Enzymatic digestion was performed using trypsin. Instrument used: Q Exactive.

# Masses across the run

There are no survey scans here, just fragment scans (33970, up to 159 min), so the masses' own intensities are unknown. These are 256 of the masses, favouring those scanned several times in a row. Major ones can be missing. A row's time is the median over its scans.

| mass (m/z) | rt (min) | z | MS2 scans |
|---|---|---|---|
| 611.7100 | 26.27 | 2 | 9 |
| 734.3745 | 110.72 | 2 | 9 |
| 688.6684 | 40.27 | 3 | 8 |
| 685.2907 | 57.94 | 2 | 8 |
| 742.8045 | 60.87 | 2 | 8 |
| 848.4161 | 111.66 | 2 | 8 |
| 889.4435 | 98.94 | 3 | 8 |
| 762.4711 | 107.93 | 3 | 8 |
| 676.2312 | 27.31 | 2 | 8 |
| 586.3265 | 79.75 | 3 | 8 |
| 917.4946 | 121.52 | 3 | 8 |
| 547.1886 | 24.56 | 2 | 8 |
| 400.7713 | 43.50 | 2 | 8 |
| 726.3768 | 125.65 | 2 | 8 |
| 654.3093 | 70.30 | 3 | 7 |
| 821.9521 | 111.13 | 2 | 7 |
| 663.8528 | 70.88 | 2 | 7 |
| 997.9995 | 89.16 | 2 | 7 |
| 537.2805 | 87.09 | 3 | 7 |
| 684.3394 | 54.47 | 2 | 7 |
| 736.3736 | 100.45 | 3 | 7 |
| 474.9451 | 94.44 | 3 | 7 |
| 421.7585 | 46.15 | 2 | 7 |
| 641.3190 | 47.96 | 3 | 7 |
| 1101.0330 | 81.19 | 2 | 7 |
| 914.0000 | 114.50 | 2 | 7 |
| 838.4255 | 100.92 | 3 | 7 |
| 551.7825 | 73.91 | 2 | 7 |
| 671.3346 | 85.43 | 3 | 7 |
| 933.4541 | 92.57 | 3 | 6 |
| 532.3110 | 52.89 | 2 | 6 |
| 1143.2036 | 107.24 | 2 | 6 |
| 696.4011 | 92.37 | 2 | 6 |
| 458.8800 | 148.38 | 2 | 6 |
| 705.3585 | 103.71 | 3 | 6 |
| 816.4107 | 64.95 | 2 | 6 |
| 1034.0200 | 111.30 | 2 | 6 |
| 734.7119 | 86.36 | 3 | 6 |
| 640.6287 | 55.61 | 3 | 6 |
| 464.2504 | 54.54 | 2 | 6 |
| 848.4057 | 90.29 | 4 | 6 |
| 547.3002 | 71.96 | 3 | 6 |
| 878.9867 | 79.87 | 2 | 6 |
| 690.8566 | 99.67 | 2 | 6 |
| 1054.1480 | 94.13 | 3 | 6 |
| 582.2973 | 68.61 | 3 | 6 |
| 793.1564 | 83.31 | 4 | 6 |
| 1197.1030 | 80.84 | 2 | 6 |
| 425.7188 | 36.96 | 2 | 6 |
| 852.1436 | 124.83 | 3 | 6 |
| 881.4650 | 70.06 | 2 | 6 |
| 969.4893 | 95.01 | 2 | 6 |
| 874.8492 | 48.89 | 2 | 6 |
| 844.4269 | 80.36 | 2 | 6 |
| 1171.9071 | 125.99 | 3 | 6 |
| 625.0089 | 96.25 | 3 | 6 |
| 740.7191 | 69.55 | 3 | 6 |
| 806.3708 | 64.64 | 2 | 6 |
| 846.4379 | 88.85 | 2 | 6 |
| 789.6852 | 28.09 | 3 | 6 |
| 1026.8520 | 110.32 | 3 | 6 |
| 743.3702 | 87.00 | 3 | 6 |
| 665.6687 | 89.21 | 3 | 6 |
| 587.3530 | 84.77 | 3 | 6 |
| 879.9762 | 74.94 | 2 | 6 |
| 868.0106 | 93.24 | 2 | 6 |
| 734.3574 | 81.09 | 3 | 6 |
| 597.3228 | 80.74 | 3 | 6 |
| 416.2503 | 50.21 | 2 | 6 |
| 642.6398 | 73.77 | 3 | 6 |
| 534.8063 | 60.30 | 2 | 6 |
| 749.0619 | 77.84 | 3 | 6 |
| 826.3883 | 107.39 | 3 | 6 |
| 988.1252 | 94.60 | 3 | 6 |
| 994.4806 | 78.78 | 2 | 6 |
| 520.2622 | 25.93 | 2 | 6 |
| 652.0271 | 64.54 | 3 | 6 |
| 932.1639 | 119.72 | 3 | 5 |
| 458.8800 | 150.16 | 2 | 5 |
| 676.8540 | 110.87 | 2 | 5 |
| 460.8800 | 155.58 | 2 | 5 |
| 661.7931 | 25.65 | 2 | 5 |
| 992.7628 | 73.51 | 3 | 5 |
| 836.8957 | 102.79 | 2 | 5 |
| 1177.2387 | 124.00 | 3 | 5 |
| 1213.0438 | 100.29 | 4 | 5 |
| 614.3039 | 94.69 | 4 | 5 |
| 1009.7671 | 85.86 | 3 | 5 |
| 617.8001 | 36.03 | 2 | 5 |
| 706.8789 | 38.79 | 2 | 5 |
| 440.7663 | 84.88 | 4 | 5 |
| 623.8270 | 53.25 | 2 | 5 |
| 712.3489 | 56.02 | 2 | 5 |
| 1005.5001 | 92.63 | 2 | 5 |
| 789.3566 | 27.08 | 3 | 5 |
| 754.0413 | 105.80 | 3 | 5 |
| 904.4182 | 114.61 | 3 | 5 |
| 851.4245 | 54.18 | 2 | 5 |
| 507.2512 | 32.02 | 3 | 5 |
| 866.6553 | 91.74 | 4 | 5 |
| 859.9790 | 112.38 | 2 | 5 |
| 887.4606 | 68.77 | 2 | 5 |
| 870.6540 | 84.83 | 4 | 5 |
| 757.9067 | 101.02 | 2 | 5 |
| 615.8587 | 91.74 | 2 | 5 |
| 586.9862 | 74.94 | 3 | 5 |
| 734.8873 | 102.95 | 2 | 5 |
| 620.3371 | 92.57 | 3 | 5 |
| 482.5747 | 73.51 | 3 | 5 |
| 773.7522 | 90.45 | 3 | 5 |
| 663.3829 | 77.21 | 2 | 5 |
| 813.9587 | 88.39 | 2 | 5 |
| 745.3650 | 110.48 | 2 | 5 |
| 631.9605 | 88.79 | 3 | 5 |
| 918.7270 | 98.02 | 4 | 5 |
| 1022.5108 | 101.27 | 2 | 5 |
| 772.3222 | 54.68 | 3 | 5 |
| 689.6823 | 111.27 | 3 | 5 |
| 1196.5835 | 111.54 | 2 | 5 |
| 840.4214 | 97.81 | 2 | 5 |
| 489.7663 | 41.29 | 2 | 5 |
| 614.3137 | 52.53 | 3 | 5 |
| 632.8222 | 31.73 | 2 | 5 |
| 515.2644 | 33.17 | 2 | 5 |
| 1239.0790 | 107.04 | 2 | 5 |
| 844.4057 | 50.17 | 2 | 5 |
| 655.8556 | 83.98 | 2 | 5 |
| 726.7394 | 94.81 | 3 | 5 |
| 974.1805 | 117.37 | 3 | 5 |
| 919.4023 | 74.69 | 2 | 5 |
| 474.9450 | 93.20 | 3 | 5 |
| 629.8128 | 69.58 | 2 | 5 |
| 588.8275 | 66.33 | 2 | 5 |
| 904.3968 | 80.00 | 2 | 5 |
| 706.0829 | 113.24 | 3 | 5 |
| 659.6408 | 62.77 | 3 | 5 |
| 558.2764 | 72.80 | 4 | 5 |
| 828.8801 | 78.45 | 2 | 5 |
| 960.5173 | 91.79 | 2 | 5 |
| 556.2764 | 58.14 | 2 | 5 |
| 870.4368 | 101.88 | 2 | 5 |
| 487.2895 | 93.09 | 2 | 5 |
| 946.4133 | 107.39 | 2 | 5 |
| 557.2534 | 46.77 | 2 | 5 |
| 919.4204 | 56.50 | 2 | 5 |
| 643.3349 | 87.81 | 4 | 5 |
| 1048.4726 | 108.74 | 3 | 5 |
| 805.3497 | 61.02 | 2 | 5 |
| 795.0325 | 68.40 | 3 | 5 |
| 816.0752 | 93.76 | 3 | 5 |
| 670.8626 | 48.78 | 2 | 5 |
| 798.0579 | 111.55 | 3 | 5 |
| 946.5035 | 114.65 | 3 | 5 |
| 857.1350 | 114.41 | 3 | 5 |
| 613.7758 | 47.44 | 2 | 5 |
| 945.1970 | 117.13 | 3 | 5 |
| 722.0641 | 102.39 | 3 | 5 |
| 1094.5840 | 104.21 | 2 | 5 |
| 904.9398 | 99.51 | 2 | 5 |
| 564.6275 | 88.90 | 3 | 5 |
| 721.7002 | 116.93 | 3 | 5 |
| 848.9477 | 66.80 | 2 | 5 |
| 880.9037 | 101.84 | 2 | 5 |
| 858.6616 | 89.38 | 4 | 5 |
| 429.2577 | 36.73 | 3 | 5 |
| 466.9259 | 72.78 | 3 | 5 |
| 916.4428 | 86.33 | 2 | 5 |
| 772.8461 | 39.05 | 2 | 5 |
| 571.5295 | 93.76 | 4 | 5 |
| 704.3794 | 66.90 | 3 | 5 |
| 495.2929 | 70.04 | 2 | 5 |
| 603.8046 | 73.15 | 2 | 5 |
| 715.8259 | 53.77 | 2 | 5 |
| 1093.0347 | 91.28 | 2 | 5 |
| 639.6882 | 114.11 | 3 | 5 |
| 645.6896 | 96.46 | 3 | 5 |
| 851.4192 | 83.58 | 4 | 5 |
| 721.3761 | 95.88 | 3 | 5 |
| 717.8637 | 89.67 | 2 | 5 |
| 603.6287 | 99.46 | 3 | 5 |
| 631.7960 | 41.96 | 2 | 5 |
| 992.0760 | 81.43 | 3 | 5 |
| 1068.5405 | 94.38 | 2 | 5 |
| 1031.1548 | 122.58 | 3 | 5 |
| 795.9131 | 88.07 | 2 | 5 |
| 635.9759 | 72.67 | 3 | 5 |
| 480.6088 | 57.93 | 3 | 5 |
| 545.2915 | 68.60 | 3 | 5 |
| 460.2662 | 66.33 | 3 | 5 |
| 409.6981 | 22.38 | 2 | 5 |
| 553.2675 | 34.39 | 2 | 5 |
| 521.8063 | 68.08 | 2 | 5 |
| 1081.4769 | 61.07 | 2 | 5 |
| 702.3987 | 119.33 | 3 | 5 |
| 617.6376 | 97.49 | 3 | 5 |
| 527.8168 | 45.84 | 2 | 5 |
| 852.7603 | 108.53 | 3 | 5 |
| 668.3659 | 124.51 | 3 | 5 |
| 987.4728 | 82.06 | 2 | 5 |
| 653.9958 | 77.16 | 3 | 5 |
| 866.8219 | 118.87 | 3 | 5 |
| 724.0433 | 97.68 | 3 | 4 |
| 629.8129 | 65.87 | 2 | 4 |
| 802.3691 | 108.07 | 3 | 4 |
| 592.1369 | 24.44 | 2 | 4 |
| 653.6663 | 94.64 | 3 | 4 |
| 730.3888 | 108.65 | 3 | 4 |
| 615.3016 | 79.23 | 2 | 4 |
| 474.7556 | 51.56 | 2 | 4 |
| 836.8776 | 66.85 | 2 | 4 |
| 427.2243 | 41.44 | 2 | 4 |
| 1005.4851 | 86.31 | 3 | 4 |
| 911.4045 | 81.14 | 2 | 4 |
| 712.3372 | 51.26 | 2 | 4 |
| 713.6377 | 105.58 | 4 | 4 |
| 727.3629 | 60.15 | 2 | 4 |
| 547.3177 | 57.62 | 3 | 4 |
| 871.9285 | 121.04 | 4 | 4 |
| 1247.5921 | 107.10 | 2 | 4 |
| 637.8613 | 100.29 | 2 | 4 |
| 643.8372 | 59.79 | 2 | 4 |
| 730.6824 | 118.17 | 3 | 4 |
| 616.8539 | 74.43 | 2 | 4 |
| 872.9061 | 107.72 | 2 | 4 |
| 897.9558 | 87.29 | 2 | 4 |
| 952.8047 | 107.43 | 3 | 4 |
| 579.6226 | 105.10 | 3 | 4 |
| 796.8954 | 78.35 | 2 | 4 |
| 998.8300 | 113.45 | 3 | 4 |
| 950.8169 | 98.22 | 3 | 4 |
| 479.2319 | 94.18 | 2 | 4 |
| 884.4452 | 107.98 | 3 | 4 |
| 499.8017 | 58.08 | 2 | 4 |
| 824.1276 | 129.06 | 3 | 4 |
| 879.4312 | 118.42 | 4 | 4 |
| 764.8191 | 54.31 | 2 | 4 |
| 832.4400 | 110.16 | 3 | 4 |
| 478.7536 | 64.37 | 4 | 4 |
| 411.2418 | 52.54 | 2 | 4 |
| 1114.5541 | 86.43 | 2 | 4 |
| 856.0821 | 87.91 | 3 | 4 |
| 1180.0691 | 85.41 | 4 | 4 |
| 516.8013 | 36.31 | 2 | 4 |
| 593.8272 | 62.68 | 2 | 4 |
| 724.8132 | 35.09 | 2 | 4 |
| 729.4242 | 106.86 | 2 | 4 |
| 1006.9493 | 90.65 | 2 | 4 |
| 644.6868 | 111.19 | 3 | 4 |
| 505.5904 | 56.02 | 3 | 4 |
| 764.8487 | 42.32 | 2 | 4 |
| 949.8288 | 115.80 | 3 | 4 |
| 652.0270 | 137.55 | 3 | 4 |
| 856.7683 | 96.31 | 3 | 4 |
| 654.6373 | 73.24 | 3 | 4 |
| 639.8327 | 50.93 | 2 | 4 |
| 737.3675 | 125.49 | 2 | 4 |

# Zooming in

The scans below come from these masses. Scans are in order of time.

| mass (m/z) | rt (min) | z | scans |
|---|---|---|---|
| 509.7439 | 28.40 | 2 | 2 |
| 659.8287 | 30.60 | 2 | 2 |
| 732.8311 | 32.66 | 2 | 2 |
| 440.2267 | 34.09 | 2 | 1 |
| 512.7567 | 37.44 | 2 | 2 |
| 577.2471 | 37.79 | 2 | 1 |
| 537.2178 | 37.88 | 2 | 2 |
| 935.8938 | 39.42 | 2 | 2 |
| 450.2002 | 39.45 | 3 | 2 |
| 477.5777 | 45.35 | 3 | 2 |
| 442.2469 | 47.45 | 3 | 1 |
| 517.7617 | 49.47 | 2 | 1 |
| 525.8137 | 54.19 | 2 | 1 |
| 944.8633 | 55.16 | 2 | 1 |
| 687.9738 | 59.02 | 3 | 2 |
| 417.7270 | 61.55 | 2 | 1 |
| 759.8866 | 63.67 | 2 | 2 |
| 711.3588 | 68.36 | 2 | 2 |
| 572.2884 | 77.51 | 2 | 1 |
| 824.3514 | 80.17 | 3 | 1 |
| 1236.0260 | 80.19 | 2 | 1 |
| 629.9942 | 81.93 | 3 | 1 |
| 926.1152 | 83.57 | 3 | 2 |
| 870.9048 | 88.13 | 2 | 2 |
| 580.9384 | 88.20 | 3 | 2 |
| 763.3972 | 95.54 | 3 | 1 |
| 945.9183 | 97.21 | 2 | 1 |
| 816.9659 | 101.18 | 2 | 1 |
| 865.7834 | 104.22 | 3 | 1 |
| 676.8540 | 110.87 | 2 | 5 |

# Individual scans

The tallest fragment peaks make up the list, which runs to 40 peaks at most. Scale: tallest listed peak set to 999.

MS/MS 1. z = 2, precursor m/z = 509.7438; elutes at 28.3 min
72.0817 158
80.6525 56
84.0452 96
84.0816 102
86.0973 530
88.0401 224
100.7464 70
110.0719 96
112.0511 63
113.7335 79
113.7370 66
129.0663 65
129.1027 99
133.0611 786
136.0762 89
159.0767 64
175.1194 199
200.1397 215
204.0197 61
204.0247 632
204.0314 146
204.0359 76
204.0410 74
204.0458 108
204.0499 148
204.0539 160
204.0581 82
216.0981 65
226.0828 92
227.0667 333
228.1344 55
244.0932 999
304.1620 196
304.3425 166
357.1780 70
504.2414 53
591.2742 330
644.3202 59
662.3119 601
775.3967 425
Proposed peptide: DQLASAEER
Estimated confidence: 0.99
Annotation: 84.05 is immonium E-H2O, 86.10 is immonium L/I, 88.04 is a1, 159.08 is internal AS, 175.12 is y1, 216.10 is a2, 226.08 is b2-H2O, 227.07 is b2-NH3, 244.09 is b2, 304.16 is y2, 357.18 is b3, 504.24 is y4, 591.27 is y5, 662.31 is y6, 775.40 is y7

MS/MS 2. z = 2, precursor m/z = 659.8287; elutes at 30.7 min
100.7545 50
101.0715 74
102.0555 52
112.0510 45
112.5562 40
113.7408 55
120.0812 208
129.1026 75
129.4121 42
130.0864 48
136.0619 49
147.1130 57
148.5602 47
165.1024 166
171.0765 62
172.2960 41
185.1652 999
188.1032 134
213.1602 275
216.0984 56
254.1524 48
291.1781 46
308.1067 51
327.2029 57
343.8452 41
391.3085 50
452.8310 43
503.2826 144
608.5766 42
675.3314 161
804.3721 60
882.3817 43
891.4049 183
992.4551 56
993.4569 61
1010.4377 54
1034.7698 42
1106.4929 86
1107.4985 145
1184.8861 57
Proposed peptide: LVNTSEGDEQVK
Estimated confidence: 0.99
Annotation: 101.07 is immonium Q, 102.06 is immonium E, 129.10 is y1-H2O, 130.09 is y1-NH3, 147.11 is y1, 185.17 is a2, 188.10 is internal NT-CO, 213.16 is b2, 216.10 is internal NT, 327.20 is b3, 503.28 is y4, 675.33 is y6, 804.37 is y7, 891.40 is y8, 992.46 is y9, 993.46 is y9 13C, 1106.49 is y10

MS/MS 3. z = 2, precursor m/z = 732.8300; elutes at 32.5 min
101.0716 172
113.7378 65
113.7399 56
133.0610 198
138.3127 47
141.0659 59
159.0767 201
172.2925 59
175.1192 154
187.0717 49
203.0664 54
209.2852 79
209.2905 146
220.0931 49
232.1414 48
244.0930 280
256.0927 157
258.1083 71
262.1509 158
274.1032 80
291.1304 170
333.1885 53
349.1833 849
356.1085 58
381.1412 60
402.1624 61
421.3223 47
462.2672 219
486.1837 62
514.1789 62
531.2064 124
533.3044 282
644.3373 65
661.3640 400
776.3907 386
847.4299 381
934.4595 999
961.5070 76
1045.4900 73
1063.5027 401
Proposed peptide: ASDQESADQAISSR
Estimated confidence: 0.99
Annotation: 101.07 is immonium Q, 141.07 is b2-H2O, 159.08 is b2, 175.12 is y1, 187.07 is internal AD, 203.07 is internal SD, 244.09 is internal DQ, 256.09 is b3-H2O, 258.11 is internal QE, 262.15 is y2, 274.10 is b3, 349.18 is y3, 402.16 is b4, 462.27 is y4, 514.18 is b5-NH3, 531.21 is b5, 533.30 is y5, 644.34 is y6-NH3, 661.36 is y6, 776.39 is y7, 847.43 is y8, 934.46 is y9, 1045.49 is y10-H2O, 1063.50 is y10

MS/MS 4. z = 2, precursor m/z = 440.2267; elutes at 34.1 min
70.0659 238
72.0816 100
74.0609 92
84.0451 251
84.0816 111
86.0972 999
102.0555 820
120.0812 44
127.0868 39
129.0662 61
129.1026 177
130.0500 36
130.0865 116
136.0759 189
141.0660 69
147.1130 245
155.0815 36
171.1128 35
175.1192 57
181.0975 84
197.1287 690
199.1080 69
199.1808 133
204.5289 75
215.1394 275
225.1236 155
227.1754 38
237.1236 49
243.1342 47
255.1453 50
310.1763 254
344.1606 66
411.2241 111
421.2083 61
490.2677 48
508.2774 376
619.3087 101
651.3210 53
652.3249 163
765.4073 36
Proposed peptide: ELEPTYK
Estimated confidence: 0.90
Annotation: 70.07 is immonium P, 74.06 is immonium T, 84.05 is immonium E-H2O, 84.08 is immonium K-NH3, 86.10 is immonium L/I, 102.06 is a1, 129.10 is y1-H2O, 130.09 is y1-NH3, 136.08 is immonium Y, 147.11 is y1, 171.11 is internal PT-CO, 181.10 is internal PT-H2O, 199.11 is internal PT, 215.14 is a2, 225.12 is b2-H2O, 243.13 is b2, 310.18 is y2, 411.22 is y3, 490.27 is y4-H2O, 508.28 is y4, 619.31 is y5-H2O

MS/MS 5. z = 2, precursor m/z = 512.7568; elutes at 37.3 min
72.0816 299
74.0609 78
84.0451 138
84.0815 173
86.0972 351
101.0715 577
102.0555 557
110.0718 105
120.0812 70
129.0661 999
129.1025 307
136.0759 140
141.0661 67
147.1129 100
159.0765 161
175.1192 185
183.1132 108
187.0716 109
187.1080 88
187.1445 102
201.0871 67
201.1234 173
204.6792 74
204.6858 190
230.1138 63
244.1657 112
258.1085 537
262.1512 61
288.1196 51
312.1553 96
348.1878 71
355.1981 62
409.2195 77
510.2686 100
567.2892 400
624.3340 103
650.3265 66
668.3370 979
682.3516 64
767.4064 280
Proposed peptide: GAEVTGTFSR
Estimated confidence: 0.99
Annotation: 72.08 is immonium V, 74.06 is immonium T, 84.05 is immonium E-H2O, 101.07 is a2, 102.06 is immonium E, 120.08 is immonium F, 129.07 is b2, 141.07 is internal TG-H2O, 159.08 is internal TG, 175.12 is y1, 183.11 is internal VT-H2O, 201.09 is internal AE, 201.12 is internal VT, 230.11 is a3, 258.11 is b3, 262.15 is y2, 409.22 is y3, 510.27 is y4, 567.29 is y5, 650.33 is y6-H2O, 668.34 is y6, 767.41 is y7

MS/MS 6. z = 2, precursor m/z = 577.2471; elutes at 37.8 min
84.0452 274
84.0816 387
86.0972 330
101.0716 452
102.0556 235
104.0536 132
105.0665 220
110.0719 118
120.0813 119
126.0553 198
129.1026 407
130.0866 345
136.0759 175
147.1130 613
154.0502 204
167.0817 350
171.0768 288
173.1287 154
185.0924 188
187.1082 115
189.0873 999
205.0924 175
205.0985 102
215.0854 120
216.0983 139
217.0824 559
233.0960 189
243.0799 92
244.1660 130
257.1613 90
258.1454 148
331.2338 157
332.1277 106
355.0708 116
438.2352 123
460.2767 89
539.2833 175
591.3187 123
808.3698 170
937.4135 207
Proposed peptide: SEEGC(+57.02)MEAIK
Estimated confidence: 0.99
Annotation: 84.05 is immonium E-H2O, 84.08 is immonium K-NH3, 86.10 is immonium L/I, 102.06 is immonium E, 104.05 is immonium M, 129.10 is y1-H2O, 130.09 is y1-NH3, 147.11 is y1, 189.09 is a2, 217.08 is b2, 331.23 is y3, 332.13 is internal MEA, 460.28 is y4, 591.32 is y5, 808.37 is y7, 937.41 is y8

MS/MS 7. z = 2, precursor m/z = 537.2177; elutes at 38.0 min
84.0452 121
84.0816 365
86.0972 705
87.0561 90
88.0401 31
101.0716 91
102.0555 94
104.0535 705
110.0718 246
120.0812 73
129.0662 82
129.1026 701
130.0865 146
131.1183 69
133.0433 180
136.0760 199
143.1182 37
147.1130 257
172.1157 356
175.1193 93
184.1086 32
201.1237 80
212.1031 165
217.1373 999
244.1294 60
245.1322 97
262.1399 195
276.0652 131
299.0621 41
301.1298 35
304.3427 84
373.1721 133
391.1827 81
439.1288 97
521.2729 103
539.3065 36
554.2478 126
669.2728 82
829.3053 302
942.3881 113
Proposed peptide: MLC(+57.02)DYEDK
Estimated confidence: 0.99
Annotation: 84.05 is immonium E-H2O, 84.08 is immonium K-NH3, 86.10 is immonium L/I, 88.04 is immonium D, 102.06 is immonium E, 104.05 is immonium M, 129.10 is y1-H2O, 130.09 is y1-NH3, 133.04 is immonium C(cam), 136.08 is immonium Y, 147.11 is y1, 217.14 is a2, 244.13 is y2-H2O, 245.13 is b2, 262.14 is y2, 276.07 is internal C(+57.02)D, 373.17 is y3-H2O, 391.18 is y3, 439.13 is internal C(+57.02)DY, 554.25 is y4, 669.27 is y5, 829.31 is y6, 942.39 is y7

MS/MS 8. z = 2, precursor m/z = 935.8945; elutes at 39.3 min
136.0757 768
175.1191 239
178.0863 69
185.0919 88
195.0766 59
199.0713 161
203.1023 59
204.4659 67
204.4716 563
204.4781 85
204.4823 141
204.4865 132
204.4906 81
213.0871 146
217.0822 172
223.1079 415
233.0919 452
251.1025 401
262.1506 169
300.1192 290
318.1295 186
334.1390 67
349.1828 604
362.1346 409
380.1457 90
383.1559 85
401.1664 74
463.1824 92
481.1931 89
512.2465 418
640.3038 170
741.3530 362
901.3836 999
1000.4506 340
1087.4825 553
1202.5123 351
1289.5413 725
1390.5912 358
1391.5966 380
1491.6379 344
Proposed peptide: not identified

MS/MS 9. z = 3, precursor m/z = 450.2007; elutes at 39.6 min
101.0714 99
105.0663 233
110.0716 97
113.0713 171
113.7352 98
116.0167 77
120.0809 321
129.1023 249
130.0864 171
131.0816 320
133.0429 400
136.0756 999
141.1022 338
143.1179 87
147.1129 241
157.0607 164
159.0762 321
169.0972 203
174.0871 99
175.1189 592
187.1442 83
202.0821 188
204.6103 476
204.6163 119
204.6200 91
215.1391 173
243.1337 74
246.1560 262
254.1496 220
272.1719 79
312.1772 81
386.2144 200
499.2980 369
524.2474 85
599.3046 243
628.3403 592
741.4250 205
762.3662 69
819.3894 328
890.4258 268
Proposed peptide: NSC(+57.02)PAGYTWHR
Estimated confidence: 0.99
Annotation: 110.07 is immonium H, 133.04 is immonium C(cam), 136.08 is immonium Y, 174.09 is a2, 175.12 is y1, 202.08 is b2, 312.18 is y2, 599.30 is y4, 762.37 is y5, 819.39 is y6, 890.43 is y7

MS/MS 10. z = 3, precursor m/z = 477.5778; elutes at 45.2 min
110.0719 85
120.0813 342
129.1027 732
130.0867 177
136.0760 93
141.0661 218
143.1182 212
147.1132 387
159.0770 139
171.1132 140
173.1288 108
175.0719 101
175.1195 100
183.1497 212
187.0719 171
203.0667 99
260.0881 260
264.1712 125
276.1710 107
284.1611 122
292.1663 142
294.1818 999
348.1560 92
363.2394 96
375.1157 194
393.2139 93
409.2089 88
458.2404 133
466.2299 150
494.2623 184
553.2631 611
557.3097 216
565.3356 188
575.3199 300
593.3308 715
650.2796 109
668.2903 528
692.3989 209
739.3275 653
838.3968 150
Proposed peptide: KYTTVVADSGDFK
Estimated confidence: 0.99
Annotation: 120.08 is immonium F, 129.10 is y1-H2O, 130.09 is y1-NH3, 136.08 is immonium Y, 143.12 is internal VA-CO, 147.11 is y1, 159.08 is internal AD-CO, 171.11 is internal VA, 175.07 is internal DS-CO, 187.07 is internal AD, 203.07 is internal DS, 260.09 is internal DSG, 264.17 is a2, 276.17 is y2-H2O, 292.17 is b2, 294.18 is y2, 375.12 is internal DSGD, 393.21 is b3, 409.21 is y3, 466.23 is y4, 494.26 is b4, 553.26 is y5, 565.34 is a5, 575.32 is b5-H2O, 593.33 is b5, 650.28 is y6-H2O, 668.29 is y6, 692.40 is b6, 739.33 is y7, 838.40 is y8

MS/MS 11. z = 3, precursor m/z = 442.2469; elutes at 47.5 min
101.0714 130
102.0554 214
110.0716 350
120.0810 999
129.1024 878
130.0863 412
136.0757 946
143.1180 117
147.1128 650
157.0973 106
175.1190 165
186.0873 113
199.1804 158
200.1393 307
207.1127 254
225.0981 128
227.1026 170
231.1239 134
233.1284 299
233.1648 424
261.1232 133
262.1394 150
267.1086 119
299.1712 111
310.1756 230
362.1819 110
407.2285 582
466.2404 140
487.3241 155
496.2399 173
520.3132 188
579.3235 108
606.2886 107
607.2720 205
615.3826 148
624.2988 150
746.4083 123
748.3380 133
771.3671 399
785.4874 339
Proposed peptide: AKHELPELPYK
Estimated confidence: 0.99
Annotation: 102.06 is immonium E, 110.07 is immonium H, 129.10 is y1-H2O, 130.09 is y1-NH3, 136.08 is immonium Y, 147.11 is y1, 200.14 is b2, 310.18 is y2, 407.23 is y3, 466.24 is b4, 520.31 is y4, 579.32 is b5, 746.41 is y6

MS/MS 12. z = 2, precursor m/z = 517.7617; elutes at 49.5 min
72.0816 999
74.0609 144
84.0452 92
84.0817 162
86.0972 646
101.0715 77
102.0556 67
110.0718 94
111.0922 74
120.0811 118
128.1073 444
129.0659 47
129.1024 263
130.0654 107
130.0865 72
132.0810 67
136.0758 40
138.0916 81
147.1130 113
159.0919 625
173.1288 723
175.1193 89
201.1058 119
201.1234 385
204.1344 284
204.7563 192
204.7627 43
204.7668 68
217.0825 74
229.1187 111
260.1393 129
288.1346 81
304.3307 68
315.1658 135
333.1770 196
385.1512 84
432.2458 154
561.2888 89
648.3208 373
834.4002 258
Proposed peptide: VTWSEVEGK
Estimated confidence: 0.99
Annotation: 72.08 is immonium V, 74.06 is immonium T, 84.05 is immonium E-H2O, 84.08 is immonium K-NH3, 102.06 is immonium E, 129.10 is y1-H2O, 130.09 is y1-NH3, 147.11 is y1, 159.09 is immonium W, 173.13 is a2, 201.12 is b2, 204.13 is y2, 217.08 is internal SE, 229.12 is internal EV, 260.14 is internal TW-CO, 288.13 is internal TW, 315.17 is y3-H2O, 333.18 is y3, 432.25 is y4, 561.29 is y5, 648.32 is y6, 834.40 is y7

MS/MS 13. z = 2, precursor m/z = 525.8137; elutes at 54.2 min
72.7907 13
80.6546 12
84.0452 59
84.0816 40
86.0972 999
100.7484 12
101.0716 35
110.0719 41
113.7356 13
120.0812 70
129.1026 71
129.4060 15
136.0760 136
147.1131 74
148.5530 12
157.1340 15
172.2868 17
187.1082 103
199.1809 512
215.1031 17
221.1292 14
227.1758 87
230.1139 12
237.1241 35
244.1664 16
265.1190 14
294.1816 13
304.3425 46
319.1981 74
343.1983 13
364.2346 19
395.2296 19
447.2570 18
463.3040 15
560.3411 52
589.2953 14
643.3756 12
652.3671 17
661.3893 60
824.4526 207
Proposed peptide: LIYTLQTAK
Estimated confidence: 0.99
Annotation: 84.05 is immonium Q-NH3, 84.08 is immonium K-NH3, 86.10 is immonium L/I, 101.07 is immonium Q, 129.10 is y1-H2O, 136.08 is immonium Y, 147.11 is y1, 199.18 is a2, 227.18 is b2, 230.11 is internal QT, 237.12 is internal YT-CO, 265.12 is internal YT, 319.20 is y3, 343.20 is internal TLQ, 447.26 is y4, 560.34 is y5, 643.38 is y6-H2O, 661.39 is y6, 824.45 is y7

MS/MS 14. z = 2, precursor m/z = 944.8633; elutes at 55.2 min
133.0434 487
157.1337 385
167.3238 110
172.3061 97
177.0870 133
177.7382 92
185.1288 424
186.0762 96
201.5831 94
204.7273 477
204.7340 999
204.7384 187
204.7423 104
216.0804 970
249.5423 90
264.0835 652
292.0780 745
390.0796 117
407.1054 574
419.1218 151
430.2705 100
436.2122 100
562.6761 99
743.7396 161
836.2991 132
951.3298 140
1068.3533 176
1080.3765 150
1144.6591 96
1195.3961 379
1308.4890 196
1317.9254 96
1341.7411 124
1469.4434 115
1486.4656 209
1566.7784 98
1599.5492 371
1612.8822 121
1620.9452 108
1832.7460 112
Proposed peptide: C(+57.02)MDEDC(+57.02)TRC(+57.02)EELLAS
Estimated confidence: 0.90
Annotation: 133.04 is a1, 177.09 is y2, 264.08 is a2, 292.08 is b2, 407.11 is b3, 419.12 is internal C(+57.02)EE, 743.74 is b11^2+, 1068.35 is b8, 1469.44 is b11-NH3, 1486.47 is b11, 1599.55 is b12

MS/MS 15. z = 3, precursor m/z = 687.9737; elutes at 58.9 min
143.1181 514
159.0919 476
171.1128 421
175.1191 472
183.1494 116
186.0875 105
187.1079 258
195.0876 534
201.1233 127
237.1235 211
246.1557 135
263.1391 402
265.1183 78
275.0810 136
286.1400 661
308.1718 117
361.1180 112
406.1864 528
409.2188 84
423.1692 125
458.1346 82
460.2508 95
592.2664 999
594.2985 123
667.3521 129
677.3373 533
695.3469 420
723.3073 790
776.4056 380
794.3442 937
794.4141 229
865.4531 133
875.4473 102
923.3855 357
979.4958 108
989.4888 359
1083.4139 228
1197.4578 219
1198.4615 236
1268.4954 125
Proposed peptide: GHLTAGGTVANC(+57.02)EAMWC(+57.02)AR
Estimated confidence: 0.99
Annotation: 143.12 is internal VA-CO, 159.09 is immonium W, 171.11 is internal VA, 175.12 is y1, 186.09 is internal AN, 195.09 is b2, 201.12 is internal TV, 246.16 is y2, 275.08 is internal NC(+57.02), 308.17 is b3, 361.12 is internal C(+57.02)EA, 406.19 is y3, 409.22 is b4, 592.27 is y4, 594.30 is b7, 667.35 is a8, 677.34 is b8-H2O, 695.35 is b8, 723.31 is y5, 776.41 is b9-H2O, 794.34 is y6, 794.41 is b9, 865.45 is b10, 923.39 is y7, 979.50 is b11, 1083.41 is y8, 1197.46 is y9, 1198.46 is y9 13C, 1268.50 is y10

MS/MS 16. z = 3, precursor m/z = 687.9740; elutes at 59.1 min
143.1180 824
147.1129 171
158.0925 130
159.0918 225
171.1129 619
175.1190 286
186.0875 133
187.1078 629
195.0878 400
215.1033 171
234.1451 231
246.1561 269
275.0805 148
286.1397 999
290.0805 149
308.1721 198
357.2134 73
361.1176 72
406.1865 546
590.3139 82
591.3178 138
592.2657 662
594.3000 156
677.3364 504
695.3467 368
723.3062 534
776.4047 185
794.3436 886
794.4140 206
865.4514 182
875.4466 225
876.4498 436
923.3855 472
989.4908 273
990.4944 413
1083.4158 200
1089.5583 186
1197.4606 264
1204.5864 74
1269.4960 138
Same precursor as scan 15 and at about the same time. Shared peaks include that scan's y2, y3, y4, y5, y6, y7, y8 and y9.
Proposed peptide: GHLTAGGTVANC(+57.02)EAMWC(+57.02)AR
Estimated confidence: 0.99
Annotation: 158.09 is y1-NH3, 159.09 is immonium W, 175.12 is y1, 186.09 is internal AN, 195.09 is b2, 246.16 is y2, 275.08 is internal NC(+57.02), 290.08 is internal C(+57.02)E, 308.17 is b3, 361.12 is internal C(+57.02)EA, 406.19 is y3, 592.27 is y4, 594.30 is b7, 677.34 is b8-H2O, 695.35 is b8, 723.31 is y5, 776.40 is b9-H2O, 794.34 is y6, 794.41 is b9, 865.45 is b10, 923.39 is y7, 1083.42 is y8, 1197.46 is y9
Another precursor seems to contribute: GLDVNGEVQDLSK, 2+, precursor 687.35. Ions: 147.11 is y1, 171.11 is b2, 234.15 is y2, 286.14 is b3, 590.31 is y5, 875.45 is y8, 989.49 is y9

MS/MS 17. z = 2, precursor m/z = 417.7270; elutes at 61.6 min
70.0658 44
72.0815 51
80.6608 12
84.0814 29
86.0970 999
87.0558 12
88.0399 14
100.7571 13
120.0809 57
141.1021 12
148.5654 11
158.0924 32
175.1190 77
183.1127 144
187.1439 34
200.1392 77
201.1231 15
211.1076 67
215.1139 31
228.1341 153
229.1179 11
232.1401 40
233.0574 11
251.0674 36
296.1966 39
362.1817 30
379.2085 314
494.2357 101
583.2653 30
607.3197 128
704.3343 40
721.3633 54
Proposed peptide: LNLDFGR
Estimated confidence: 0.99
Annotation: 86.10 is immonium L/I, 87.06 is immonium N, 88.04 is immonium D, 120.08 is immonium F, 158.09 is y1-NH3, 175.12 is y1, 200.14 is a2, 201.12 is internal LD-CO, 211.11 is b2-NH3, 215.11 is y2-NH3, 228.13 is b2, 229.12 is internal LD, 232.14 is y2, 362.18 is y3-NH3, 379.21 is y3, 494.24 is y4, 607.32 is y5, 704.33 is y6-NH3, 721.36 is y6

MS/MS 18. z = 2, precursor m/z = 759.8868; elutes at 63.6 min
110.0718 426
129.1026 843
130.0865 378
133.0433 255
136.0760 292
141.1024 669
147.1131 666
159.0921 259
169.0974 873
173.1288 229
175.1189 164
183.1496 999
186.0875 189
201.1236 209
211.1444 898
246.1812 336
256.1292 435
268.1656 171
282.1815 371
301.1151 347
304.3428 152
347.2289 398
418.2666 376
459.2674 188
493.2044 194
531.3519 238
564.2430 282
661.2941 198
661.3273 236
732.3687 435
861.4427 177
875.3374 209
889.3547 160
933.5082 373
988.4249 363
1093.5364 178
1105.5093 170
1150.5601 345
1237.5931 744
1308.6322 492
Proposed peptide: LPASGC(+57.02)GDMVLATVK
Estimated confidence: 0.99
Annotation: 129.10 is y1-H2O, 130.09 is y1-NH3, 133.04 is immonium C(cam), 141.10 is internal PA-CO, 147.11 is y1, 169.10 is internal PA, 173.13 is internal TV-CO, 183.15 is a2, 201.12 is internal TV, 211.14 is b2, 246.18 is y2, 256.13 is internal PAS, 282.18 is b3, 347.23 is y3, 418.27 is y4, 531.35 is y5, 889.35 is b9, 933.51 is y9, 988.42 is b10, 1093.54 is y10, 1150.56 is y11, 1237.59 is y12, 1308.63 is y13
Another precursor seems to contribute: ANDLEDSISDIGNR, 2+, precursor 759.86. Ions: 175.12 is y1, 186.09 is b2, 301.12 is b3, 459.27 is y4, 661.33 is y6, 861.44 is y8, 1105.51 is y10

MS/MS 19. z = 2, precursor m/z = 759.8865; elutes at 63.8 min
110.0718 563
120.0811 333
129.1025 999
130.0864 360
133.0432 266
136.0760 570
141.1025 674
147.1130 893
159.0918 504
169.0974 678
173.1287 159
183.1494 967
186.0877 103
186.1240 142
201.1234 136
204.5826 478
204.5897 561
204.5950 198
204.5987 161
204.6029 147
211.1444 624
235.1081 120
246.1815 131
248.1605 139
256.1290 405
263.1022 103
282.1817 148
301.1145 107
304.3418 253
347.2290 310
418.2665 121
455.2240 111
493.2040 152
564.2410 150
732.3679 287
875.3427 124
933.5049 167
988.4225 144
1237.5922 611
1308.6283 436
The same precursor as scan 18 and at about the same time. The peaks in common include scan 18's b10, y1, y2, y3, y4, y9, y12 and y13.
Proposed peptide: LPASGC(+57.02)GDMVLATVK
Estimated confidence: 0.99
Annotation: 129.10 is y1-H2O, 130.09 is y1-NH3, 133.04 is immonium C(cam), 147.11 is y1, 183.15 is a2, 211.14 is b2, 246.18 is y2, 256.13 is internal PAS, 282.18 is b3, 347.23 is y3, 418.27 is y4, 933.50 is y9, 988.42 is b10, 1237.59 is y12, 1308.63 is y13

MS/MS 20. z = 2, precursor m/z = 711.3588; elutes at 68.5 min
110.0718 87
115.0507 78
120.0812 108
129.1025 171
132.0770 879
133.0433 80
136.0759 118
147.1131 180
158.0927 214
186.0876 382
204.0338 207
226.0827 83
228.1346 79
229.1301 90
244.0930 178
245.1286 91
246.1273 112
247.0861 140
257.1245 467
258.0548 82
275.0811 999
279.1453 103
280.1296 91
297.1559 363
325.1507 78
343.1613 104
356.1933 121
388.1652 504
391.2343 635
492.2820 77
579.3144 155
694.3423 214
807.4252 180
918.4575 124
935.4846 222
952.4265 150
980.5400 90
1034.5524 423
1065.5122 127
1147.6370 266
Proposed peptide: NC(+57.02)IVQIDSTPFK
Estimated confidence: 0.99
Annotation: 120.08 is immonium F, 129.10 is y1-H2O, 133.04 is immonium C(cam), 147.11 is y1, 228.13 is internal VQ, 245.13 is internal PF, 247.09 is a2, 258.05 is b2-NH3, 275.08 is b2, 388.17 is b3, 391.23 is y3, 492.28 is y4, 579.31 is y5, 694.34 is y6, 807.43 is y7, 918.46 is y8-NH3, 935.48 is y8, 1034.55 is y9, 1147.64 is y10

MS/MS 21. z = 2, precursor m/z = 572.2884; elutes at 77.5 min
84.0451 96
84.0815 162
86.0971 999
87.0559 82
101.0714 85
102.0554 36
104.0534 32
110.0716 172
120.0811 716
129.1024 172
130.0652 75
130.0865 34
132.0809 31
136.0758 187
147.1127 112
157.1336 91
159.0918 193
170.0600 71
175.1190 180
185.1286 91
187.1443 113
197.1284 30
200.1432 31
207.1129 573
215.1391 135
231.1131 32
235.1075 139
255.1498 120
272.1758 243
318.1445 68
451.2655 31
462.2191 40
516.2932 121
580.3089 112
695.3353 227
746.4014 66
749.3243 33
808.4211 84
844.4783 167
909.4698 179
Proposed peptide: SFTLDEYLR
Estimated confidence: 0.99
Annotation: 84.05 is immonium E-H2O, 86.10 is immonium L/I, 102.06 is immonium E, 120.08 is immonium F, 136.08 is immonium Y, 175.12 is y1, 187.14 is internal TL-CO, 197.13 is internal TL-H2O, 207.11 is a2, 215.14 is internal TL, 235.11 is b2, 318.14 is b3-H2O, 451.27 is y3, 580.31 is y4, 695.34 is y5, 808.42 is y6, 909.47 is y7

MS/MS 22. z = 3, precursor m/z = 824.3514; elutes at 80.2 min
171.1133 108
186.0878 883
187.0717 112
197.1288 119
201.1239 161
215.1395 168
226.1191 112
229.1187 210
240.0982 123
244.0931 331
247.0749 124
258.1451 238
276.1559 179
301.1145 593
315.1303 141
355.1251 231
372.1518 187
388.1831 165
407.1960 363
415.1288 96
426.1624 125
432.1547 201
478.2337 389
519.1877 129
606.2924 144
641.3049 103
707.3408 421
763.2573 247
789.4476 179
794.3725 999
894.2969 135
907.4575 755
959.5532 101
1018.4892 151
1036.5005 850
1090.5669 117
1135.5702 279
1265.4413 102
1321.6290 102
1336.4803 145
Proposed peptide: NADMSEDMQQDAVEISTQAMEK
Estimated confidence: 0.99
Annotation: 171.11 is internal AV, 186.09 is b2, 187.07 is internal AD, 201.12 is internal IS, 229.12 is internal VE, 244.09 is internal QD, 247.07 is internal DM, 258.15 is y2-H2O, 276.16 is y2, 301.11 is b3, 315.13 is internal QDA, 372.15 is internal QQD, 388.18 is internal STQA, 407.20 is y3, 415.13 is b4-NH3, 432.15 is b4, 478.23 is y4, 519.19 is b5, 606.29 is y5, 707.34 is y6, 763.26 is b7, 794.37 is y7, 894.30 is b8, 907.46 is y8, 1018.49 is y9-H2O, 1036.50 is y9, 1135.57 is y10, 1265.44 is b11, 1321.63 is y12, 1336.48 is b12

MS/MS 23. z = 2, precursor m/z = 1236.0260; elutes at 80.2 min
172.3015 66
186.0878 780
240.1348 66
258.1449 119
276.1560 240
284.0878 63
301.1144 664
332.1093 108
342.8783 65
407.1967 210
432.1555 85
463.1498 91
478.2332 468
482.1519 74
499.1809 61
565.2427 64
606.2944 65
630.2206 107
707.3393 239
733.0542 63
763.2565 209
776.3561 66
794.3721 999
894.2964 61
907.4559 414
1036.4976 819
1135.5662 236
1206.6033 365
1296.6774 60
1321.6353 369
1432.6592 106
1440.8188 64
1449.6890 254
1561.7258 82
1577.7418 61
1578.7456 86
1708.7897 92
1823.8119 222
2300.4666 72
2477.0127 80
Same neutral mass as scan 22, in a different charge state and at about the same time. Recurring here: that scan's y4, y5, y6, y7, y8, y9, y10 and y12.
Proposed peptide: NADMSEDMQQDAVEISTQAMEK
Estimated confidence: 0.99
Annotation: 186.09 is b2, 258.14 is y2-H2O, 276.16 is y2, 284.09 is b3-NH3, 301.11 is b3, 332.11 is internal SED, 407.20 is y3, 432.16 is b4, 463.15 is internal DMSE, 478.23 is y4, 606.29 is y5, 630.22 is b6-H2O, 707.34 is y6, 763.26 is b7, 776.36 is y7-H2O, 794.37 is y7, 894.30 is b8, 907.46 is y8, 1036.50 is y9, 1135.57 is y10, 1206.60 is y11, 1321.64 is y12, 1432.66 is y13-NH3, 1449.69 is y13, 1577.74 is y14, 1578.75 is y14 13C, 1708.79 is y15, 1823.81 is y16

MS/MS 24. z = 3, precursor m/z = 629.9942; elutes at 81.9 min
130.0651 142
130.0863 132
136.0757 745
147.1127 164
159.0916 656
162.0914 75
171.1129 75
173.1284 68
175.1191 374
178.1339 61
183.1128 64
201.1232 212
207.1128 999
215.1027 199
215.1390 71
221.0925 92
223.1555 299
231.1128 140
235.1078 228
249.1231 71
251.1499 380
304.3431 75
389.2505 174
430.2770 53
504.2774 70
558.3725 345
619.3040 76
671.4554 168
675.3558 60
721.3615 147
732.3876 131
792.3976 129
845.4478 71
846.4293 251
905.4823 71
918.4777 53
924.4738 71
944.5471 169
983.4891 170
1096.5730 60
Proposed peptide: HLDLQNALHNLDDLTR
Estimated confidence: 0.99
Annotation: 175.12 is y1, 223.16 is a2, 251.15 is b2, 389.25 is y3, 504.28 is y4, 619.30 is y5, 721.36 is b6, 732.39 is y6, 792.40 is b7, 846.43 is y7, 905.48 is b8, 983.49 is y8, 1096.57 is y9

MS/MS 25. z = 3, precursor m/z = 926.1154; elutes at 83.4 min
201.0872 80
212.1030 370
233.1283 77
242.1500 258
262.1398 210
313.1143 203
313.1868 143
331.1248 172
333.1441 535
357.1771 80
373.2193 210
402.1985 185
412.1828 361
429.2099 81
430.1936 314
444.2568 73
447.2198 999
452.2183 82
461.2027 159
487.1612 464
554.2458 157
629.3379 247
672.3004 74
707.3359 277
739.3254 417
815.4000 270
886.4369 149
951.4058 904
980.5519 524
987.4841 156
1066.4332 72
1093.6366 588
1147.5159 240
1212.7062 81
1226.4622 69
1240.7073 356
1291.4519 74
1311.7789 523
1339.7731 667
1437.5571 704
Proposed peptide: LSQDRPLLGIFVPNC(+57.02)DPDGQYEDK
Estimated confidence: 0.90
Annotation: 212.10 is internal PN, 262.14 is y2, 313.11 is internal SQD-H2O, 331.12 is internal SQD, 333.14 is y5-NH3^2+, 487.16 is internal PNC(+57.02)D, 554.25 is y4, 739.33 is y6, 951.41 is y8, 980.55 is b9, 1066.43 is y9, 1093.64 is b10, 1212.71 is a11, 1226.46 is y10, 1240.71 is b11, 1311.78 is a12, 1339.77 is b12, 1437.56 is y12

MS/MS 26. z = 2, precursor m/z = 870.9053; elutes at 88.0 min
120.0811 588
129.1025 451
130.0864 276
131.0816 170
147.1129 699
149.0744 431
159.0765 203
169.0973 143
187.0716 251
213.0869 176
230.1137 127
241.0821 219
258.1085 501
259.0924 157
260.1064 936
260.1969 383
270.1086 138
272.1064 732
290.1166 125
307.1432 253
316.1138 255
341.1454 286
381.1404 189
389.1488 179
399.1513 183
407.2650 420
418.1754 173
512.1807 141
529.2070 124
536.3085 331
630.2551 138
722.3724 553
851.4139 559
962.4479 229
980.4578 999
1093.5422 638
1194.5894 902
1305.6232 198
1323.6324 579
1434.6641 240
Proposed peptide: GTMQETIEEGEEFLK
Estimated confidence: 0.99
Annotation: 120.08 is immonium F, 129.10 is y1-H2O, 130.09 is y1-NH3, 131.08 is a2, 147.11 is y1, 159.08 is b2, 187.07 is internal EG, 230.11 is internal QE-CO, 241.08 is internal EE-H2O, 258.11 is internal QE, 259.09 is internal EE, 260.11 is internal MQ, 260.20 is y2, 272.11 is b3-H2O, 290.12 is b3, 316.11 is internal EEG, 389.15 is internal MQE, 407.27 is y3, 418.18 is b4, 529.21 is b5-H2O, 536.31 is y4, 630.26 is b6-H2O, 722.37 is y6, 851.41 is y7, 962.45 is y8-H2O, 980.46 is y8, 1093.54 is y9, 1194.59 is y10, 1305.62 is y11-H2O, 1323.63 is y11, 1434.66 is y12-NH3

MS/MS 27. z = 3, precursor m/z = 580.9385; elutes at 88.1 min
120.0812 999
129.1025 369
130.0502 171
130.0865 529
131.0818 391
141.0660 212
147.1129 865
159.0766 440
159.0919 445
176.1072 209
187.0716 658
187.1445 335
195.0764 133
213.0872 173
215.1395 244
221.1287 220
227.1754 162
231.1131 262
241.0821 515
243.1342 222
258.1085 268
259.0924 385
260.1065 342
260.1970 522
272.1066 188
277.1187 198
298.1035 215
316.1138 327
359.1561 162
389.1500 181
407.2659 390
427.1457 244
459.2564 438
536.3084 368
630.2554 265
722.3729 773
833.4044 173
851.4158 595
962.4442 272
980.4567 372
The same neutral mass as scan 26, at another charge and at about the same time. The peaks in common include scan 26's b2, y1, y2, y3, y4, y6, y7 and y8.
Proposed peptide: GTMQETIEEGEEFLK
Estimated confidence: 0.99
Annotation: 120.08 is immonium F, 129.10 is y1-H2O, 130.09 is y1-NH3, 131.08 is a2, 141.07 is b2-H2O, 147.11 is y1, 159.08 is b2, 187.07 is internal EG, 187.14 is internal TI-CO, 215.14 is internal TI, 241.08 is internal EE-H2O, 243.13 is internal IE, 258.11 is internal QE, 259.09 is internal EE, 260.11 is internal MQ, 260.20 is y2, 272.11 is b3-H2O, 277.12 is internal EF, 298.10 is internal EEG-H2O, 316.11 is internal EEG, 359.16 is internal QET, 389.15 is internal MQE, 407.27 is y3, 536.31 is y4, 630.26 is b6-H2O, 722.37 is y6, 833.40 is y7-H2O, 851.42 is y7, 962.44 is y8-H2O, 980.46 is y8

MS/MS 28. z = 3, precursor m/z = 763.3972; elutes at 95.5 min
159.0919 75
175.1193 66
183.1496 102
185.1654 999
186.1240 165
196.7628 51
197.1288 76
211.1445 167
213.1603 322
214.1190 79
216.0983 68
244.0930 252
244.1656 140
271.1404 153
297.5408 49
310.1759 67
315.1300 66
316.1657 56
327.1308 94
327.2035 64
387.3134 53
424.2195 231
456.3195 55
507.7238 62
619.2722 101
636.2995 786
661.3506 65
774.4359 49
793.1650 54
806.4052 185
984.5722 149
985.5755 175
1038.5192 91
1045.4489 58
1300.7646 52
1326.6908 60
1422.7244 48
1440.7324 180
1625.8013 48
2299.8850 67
Proposed peptide: IVNEAESDLRELLGIPDNYK
Estimated confidence: 0.90
Annotation: 183.15 is internal IP-CO, 185.17 is a2, 186.12 is internal VN-CO, 211.14 is internal IP, 213.16 is b2, 214.12 is internal VN, 216.10 is internal NE-CO, 244.09 is internal NE, 310.18 is y2, 315.13 is internal NEA, 327.13 is internal PDN, 327.20 is b3, 424.22 is y3, 619.27 is y5-NH3, 636.30 is y5, 806.41 is y7, 1038.52 is y18^2+

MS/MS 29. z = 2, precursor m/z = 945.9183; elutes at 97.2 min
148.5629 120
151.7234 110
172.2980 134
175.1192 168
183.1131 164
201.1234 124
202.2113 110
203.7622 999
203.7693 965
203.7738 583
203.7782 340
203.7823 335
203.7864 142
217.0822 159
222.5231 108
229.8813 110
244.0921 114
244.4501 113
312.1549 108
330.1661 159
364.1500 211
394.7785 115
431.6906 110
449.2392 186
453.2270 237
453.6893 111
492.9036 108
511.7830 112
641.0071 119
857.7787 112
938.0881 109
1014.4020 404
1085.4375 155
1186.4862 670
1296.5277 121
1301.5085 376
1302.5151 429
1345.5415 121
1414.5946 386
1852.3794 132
Proposed peptide: ISEFLDTAGEMD(+14.02)DMFR
Estimated confidence: 0.35
Next best: ISEFLDTAGEMDD(+14.02)MFR, 0.35; ISEFLDTAGE(+14.02)MDDMFR, 0.15
Localization is not certain.
Annotation (first sequence): 175.12 is y1, 183.11 is b2-H2O, 201.12 is b2, 312.15 is b3-H2O, 330.17 is b3, 364.15 is internal SEF, 453.23 is y3, 1014.40 is y8, 1085.44 is y9, 1186.49 is y10, 1301.51 is y11, 1302.52 is y11 13C, 1414.59 is y12

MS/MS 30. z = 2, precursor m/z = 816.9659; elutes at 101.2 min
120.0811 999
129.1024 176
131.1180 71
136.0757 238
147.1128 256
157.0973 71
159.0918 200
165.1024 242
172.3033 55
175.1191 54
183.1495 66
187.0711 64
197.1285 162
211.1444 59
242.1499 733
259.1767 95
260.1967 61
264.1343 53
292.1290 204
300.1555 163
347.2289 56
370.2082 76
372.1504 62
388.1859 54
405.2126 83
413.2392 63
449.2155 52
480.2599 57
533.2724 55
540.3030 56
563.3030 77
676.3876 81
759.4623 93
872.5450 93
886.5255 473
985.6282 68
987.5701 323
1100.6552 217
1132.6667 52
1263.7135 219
Proposed peptide: GALQYLTPLLTDSLK
Estimated confidence: 0.99
Annotation: 129.10 is y1-H2O, 136.08 is immonium Y, 147.11 is y1, 183.15 is internal PL-CO, 211.14 is internal PL, 242.15 is b3, 260.20 is y2, 264.13 is internal QY-CO, 292.13 is internal QY, 347.23 is y3, 370.21 is b4, 405.21 is internal LQY, 533.27 is b5, 540.30 is internal PLLTD, 563.30 is y5, 676.39 is y6, 886.53 is y8, 987.57 is y9, 1100.66 is y10, 1263.71 is y11

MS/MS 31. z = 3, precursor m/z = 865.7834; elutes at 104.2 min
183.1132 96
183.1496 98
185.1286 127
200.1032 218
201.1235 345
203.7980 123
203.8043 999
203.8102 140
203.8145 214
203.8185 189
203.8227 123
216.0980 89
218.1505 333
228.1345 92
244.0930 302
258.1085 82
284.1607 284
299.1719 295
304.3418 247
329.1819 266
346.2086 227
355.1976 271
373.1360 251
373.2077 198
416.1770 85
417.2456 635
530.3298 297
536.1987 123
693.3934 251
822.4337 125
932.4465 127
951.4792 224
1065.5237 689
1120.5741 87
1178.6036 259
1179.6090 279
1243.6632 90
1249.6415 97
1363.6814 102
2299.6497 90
Proposed peptide: VTTALDTAQFAINAINEEYIAQAK
Estimated confidence: 0.99
Annotation: 183.11 is b2-H2O, 185.13 is internal AL, 200.10 is internal AQ, 201.12 is b2, 216.10 is internal NE-CO, 218.15 is y2, 228.13 is internal IN, 244.09 is internal NE, 284.16 is b3-H2O, 299.17 is internal AIN, 329.18 is y3-NH3, 346.21 is y3, 355.20 is b4-H2O, 373.14 is internal NEE, 373.21 is b4, 416.18 is internal DTAQ, 417.25 is y4, 530.33 is y5, 536.20 is internal NEEY, 693.39 is y6, 822.43 is y7, 951.48 is y8, 1065.52 is y9, 1178.60 is y10, 1179.61 is y10 13C, 1249.64 is y11, 1363.68 is y12

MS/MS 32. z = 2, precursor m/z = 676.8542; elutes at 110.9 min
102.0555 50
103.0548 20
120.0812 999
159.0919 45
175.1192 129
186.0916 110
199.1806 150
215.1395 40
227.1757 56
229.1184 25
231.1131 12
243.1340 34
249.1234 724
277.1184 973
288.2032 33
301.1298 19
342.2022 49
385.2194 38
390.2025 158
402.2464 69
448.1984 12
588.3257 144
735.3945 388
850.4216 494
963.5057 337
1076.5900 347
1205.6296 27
Proposed peptide: FELLDFWNLR
Estimated confidence: 0.99
Annotation: 102.06 is immonium E, 120.08 is immonium F, 159.09 is immonium W, 175.12 is y1, 199.18 is internal LL-CO, 215.14 is internal EL-CO, 227.18 is internal LL, 229.12 is internal LD, 243.13 is internal EL, 249.12 is a2, 277.12 is b2, 288.20 is y2, 301.13 is internal WN, 342.20 is internal LLD, 385.22 is y3-NH3, 390.20 is b3, 402.25 is y3, 448.20 is internal FWN, 588.33 is y4, 735.39 is y5, 850.42 is y6, 963.51 is y7, 1076.59 is y8, 1205.63 is y9

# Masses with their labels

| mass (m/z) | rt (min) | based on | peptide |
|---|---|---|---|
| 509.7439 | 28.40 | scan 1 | DQLASAEER |
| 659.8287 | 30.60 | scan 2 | LVNTSEGDEQVK |
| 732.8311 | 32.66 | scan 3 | ASDQESADQAISSR |
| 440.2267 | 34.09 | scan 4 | ELEPTYK |
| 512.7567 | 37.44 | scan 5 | GAEVTGTFSR |
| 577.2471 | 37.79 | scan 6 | SEEGC(+57.02)MEAIK |
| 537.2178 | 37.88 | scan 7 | MLC(+57.02)DYEDK |
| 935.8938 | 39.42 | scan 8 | unassigned |
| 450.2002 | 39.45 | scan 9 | NSC(+57.02)PAGYTWHR |
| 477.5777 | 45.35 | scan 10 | KYTTVVADSGDFK |
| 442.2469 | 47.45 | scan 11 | AKHELPELPYK |
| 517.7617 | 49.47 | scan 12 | VTWSEVEGK |
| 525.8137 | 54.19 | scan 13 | LIYTLQTAK |
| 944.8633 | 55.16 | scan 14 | C(+57.02)MDEDC(+57.02)TRC(+57.02)EELLAS |
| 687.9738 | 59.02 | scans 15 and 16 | GHLTAGGTVANC(+57.02)EAMWC(+57.02)AR |
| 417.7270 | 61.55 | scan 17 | LNLDFGR |
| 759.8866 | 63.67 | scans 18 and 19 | LPASGC(+57.02)GDMVLATVK |
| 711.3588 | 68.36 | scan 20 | NC(+57.02)IVQIDSTPFK |
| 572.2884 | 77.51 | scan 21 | SFTLDEYLR |
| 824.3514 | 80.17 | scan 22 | NADMSEDMQQDAVEISTQAMEK |
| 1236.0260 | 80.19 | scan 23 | NADMSEDMQQDAVEISTQAMEK |
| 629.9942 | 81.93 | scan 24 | HLDLQNALHNLDDLTR |
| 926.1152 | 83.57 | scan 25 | LSQDRPLLGIFVPNC(+57.02)DPDGQYEDK |
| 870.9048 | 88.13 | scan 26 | GTMQETIEEGEEFLK |
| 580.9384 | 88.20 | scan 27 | GTMQETIEEGEEFLK |
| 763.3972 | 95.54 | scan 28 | IVNEAESDLRELLGIPDNYK |
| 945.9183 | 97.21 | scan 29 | ISEFLDTAGEMD(+14.02)DMFR (site uncertain) |
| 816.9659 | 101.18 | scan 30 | GALQYLTPLLTDSLK |
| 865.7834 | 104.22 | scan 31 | VTTALDTAQFAINAINEEYIAQAK |
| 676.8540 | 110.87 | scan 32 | FELLDFWNLR |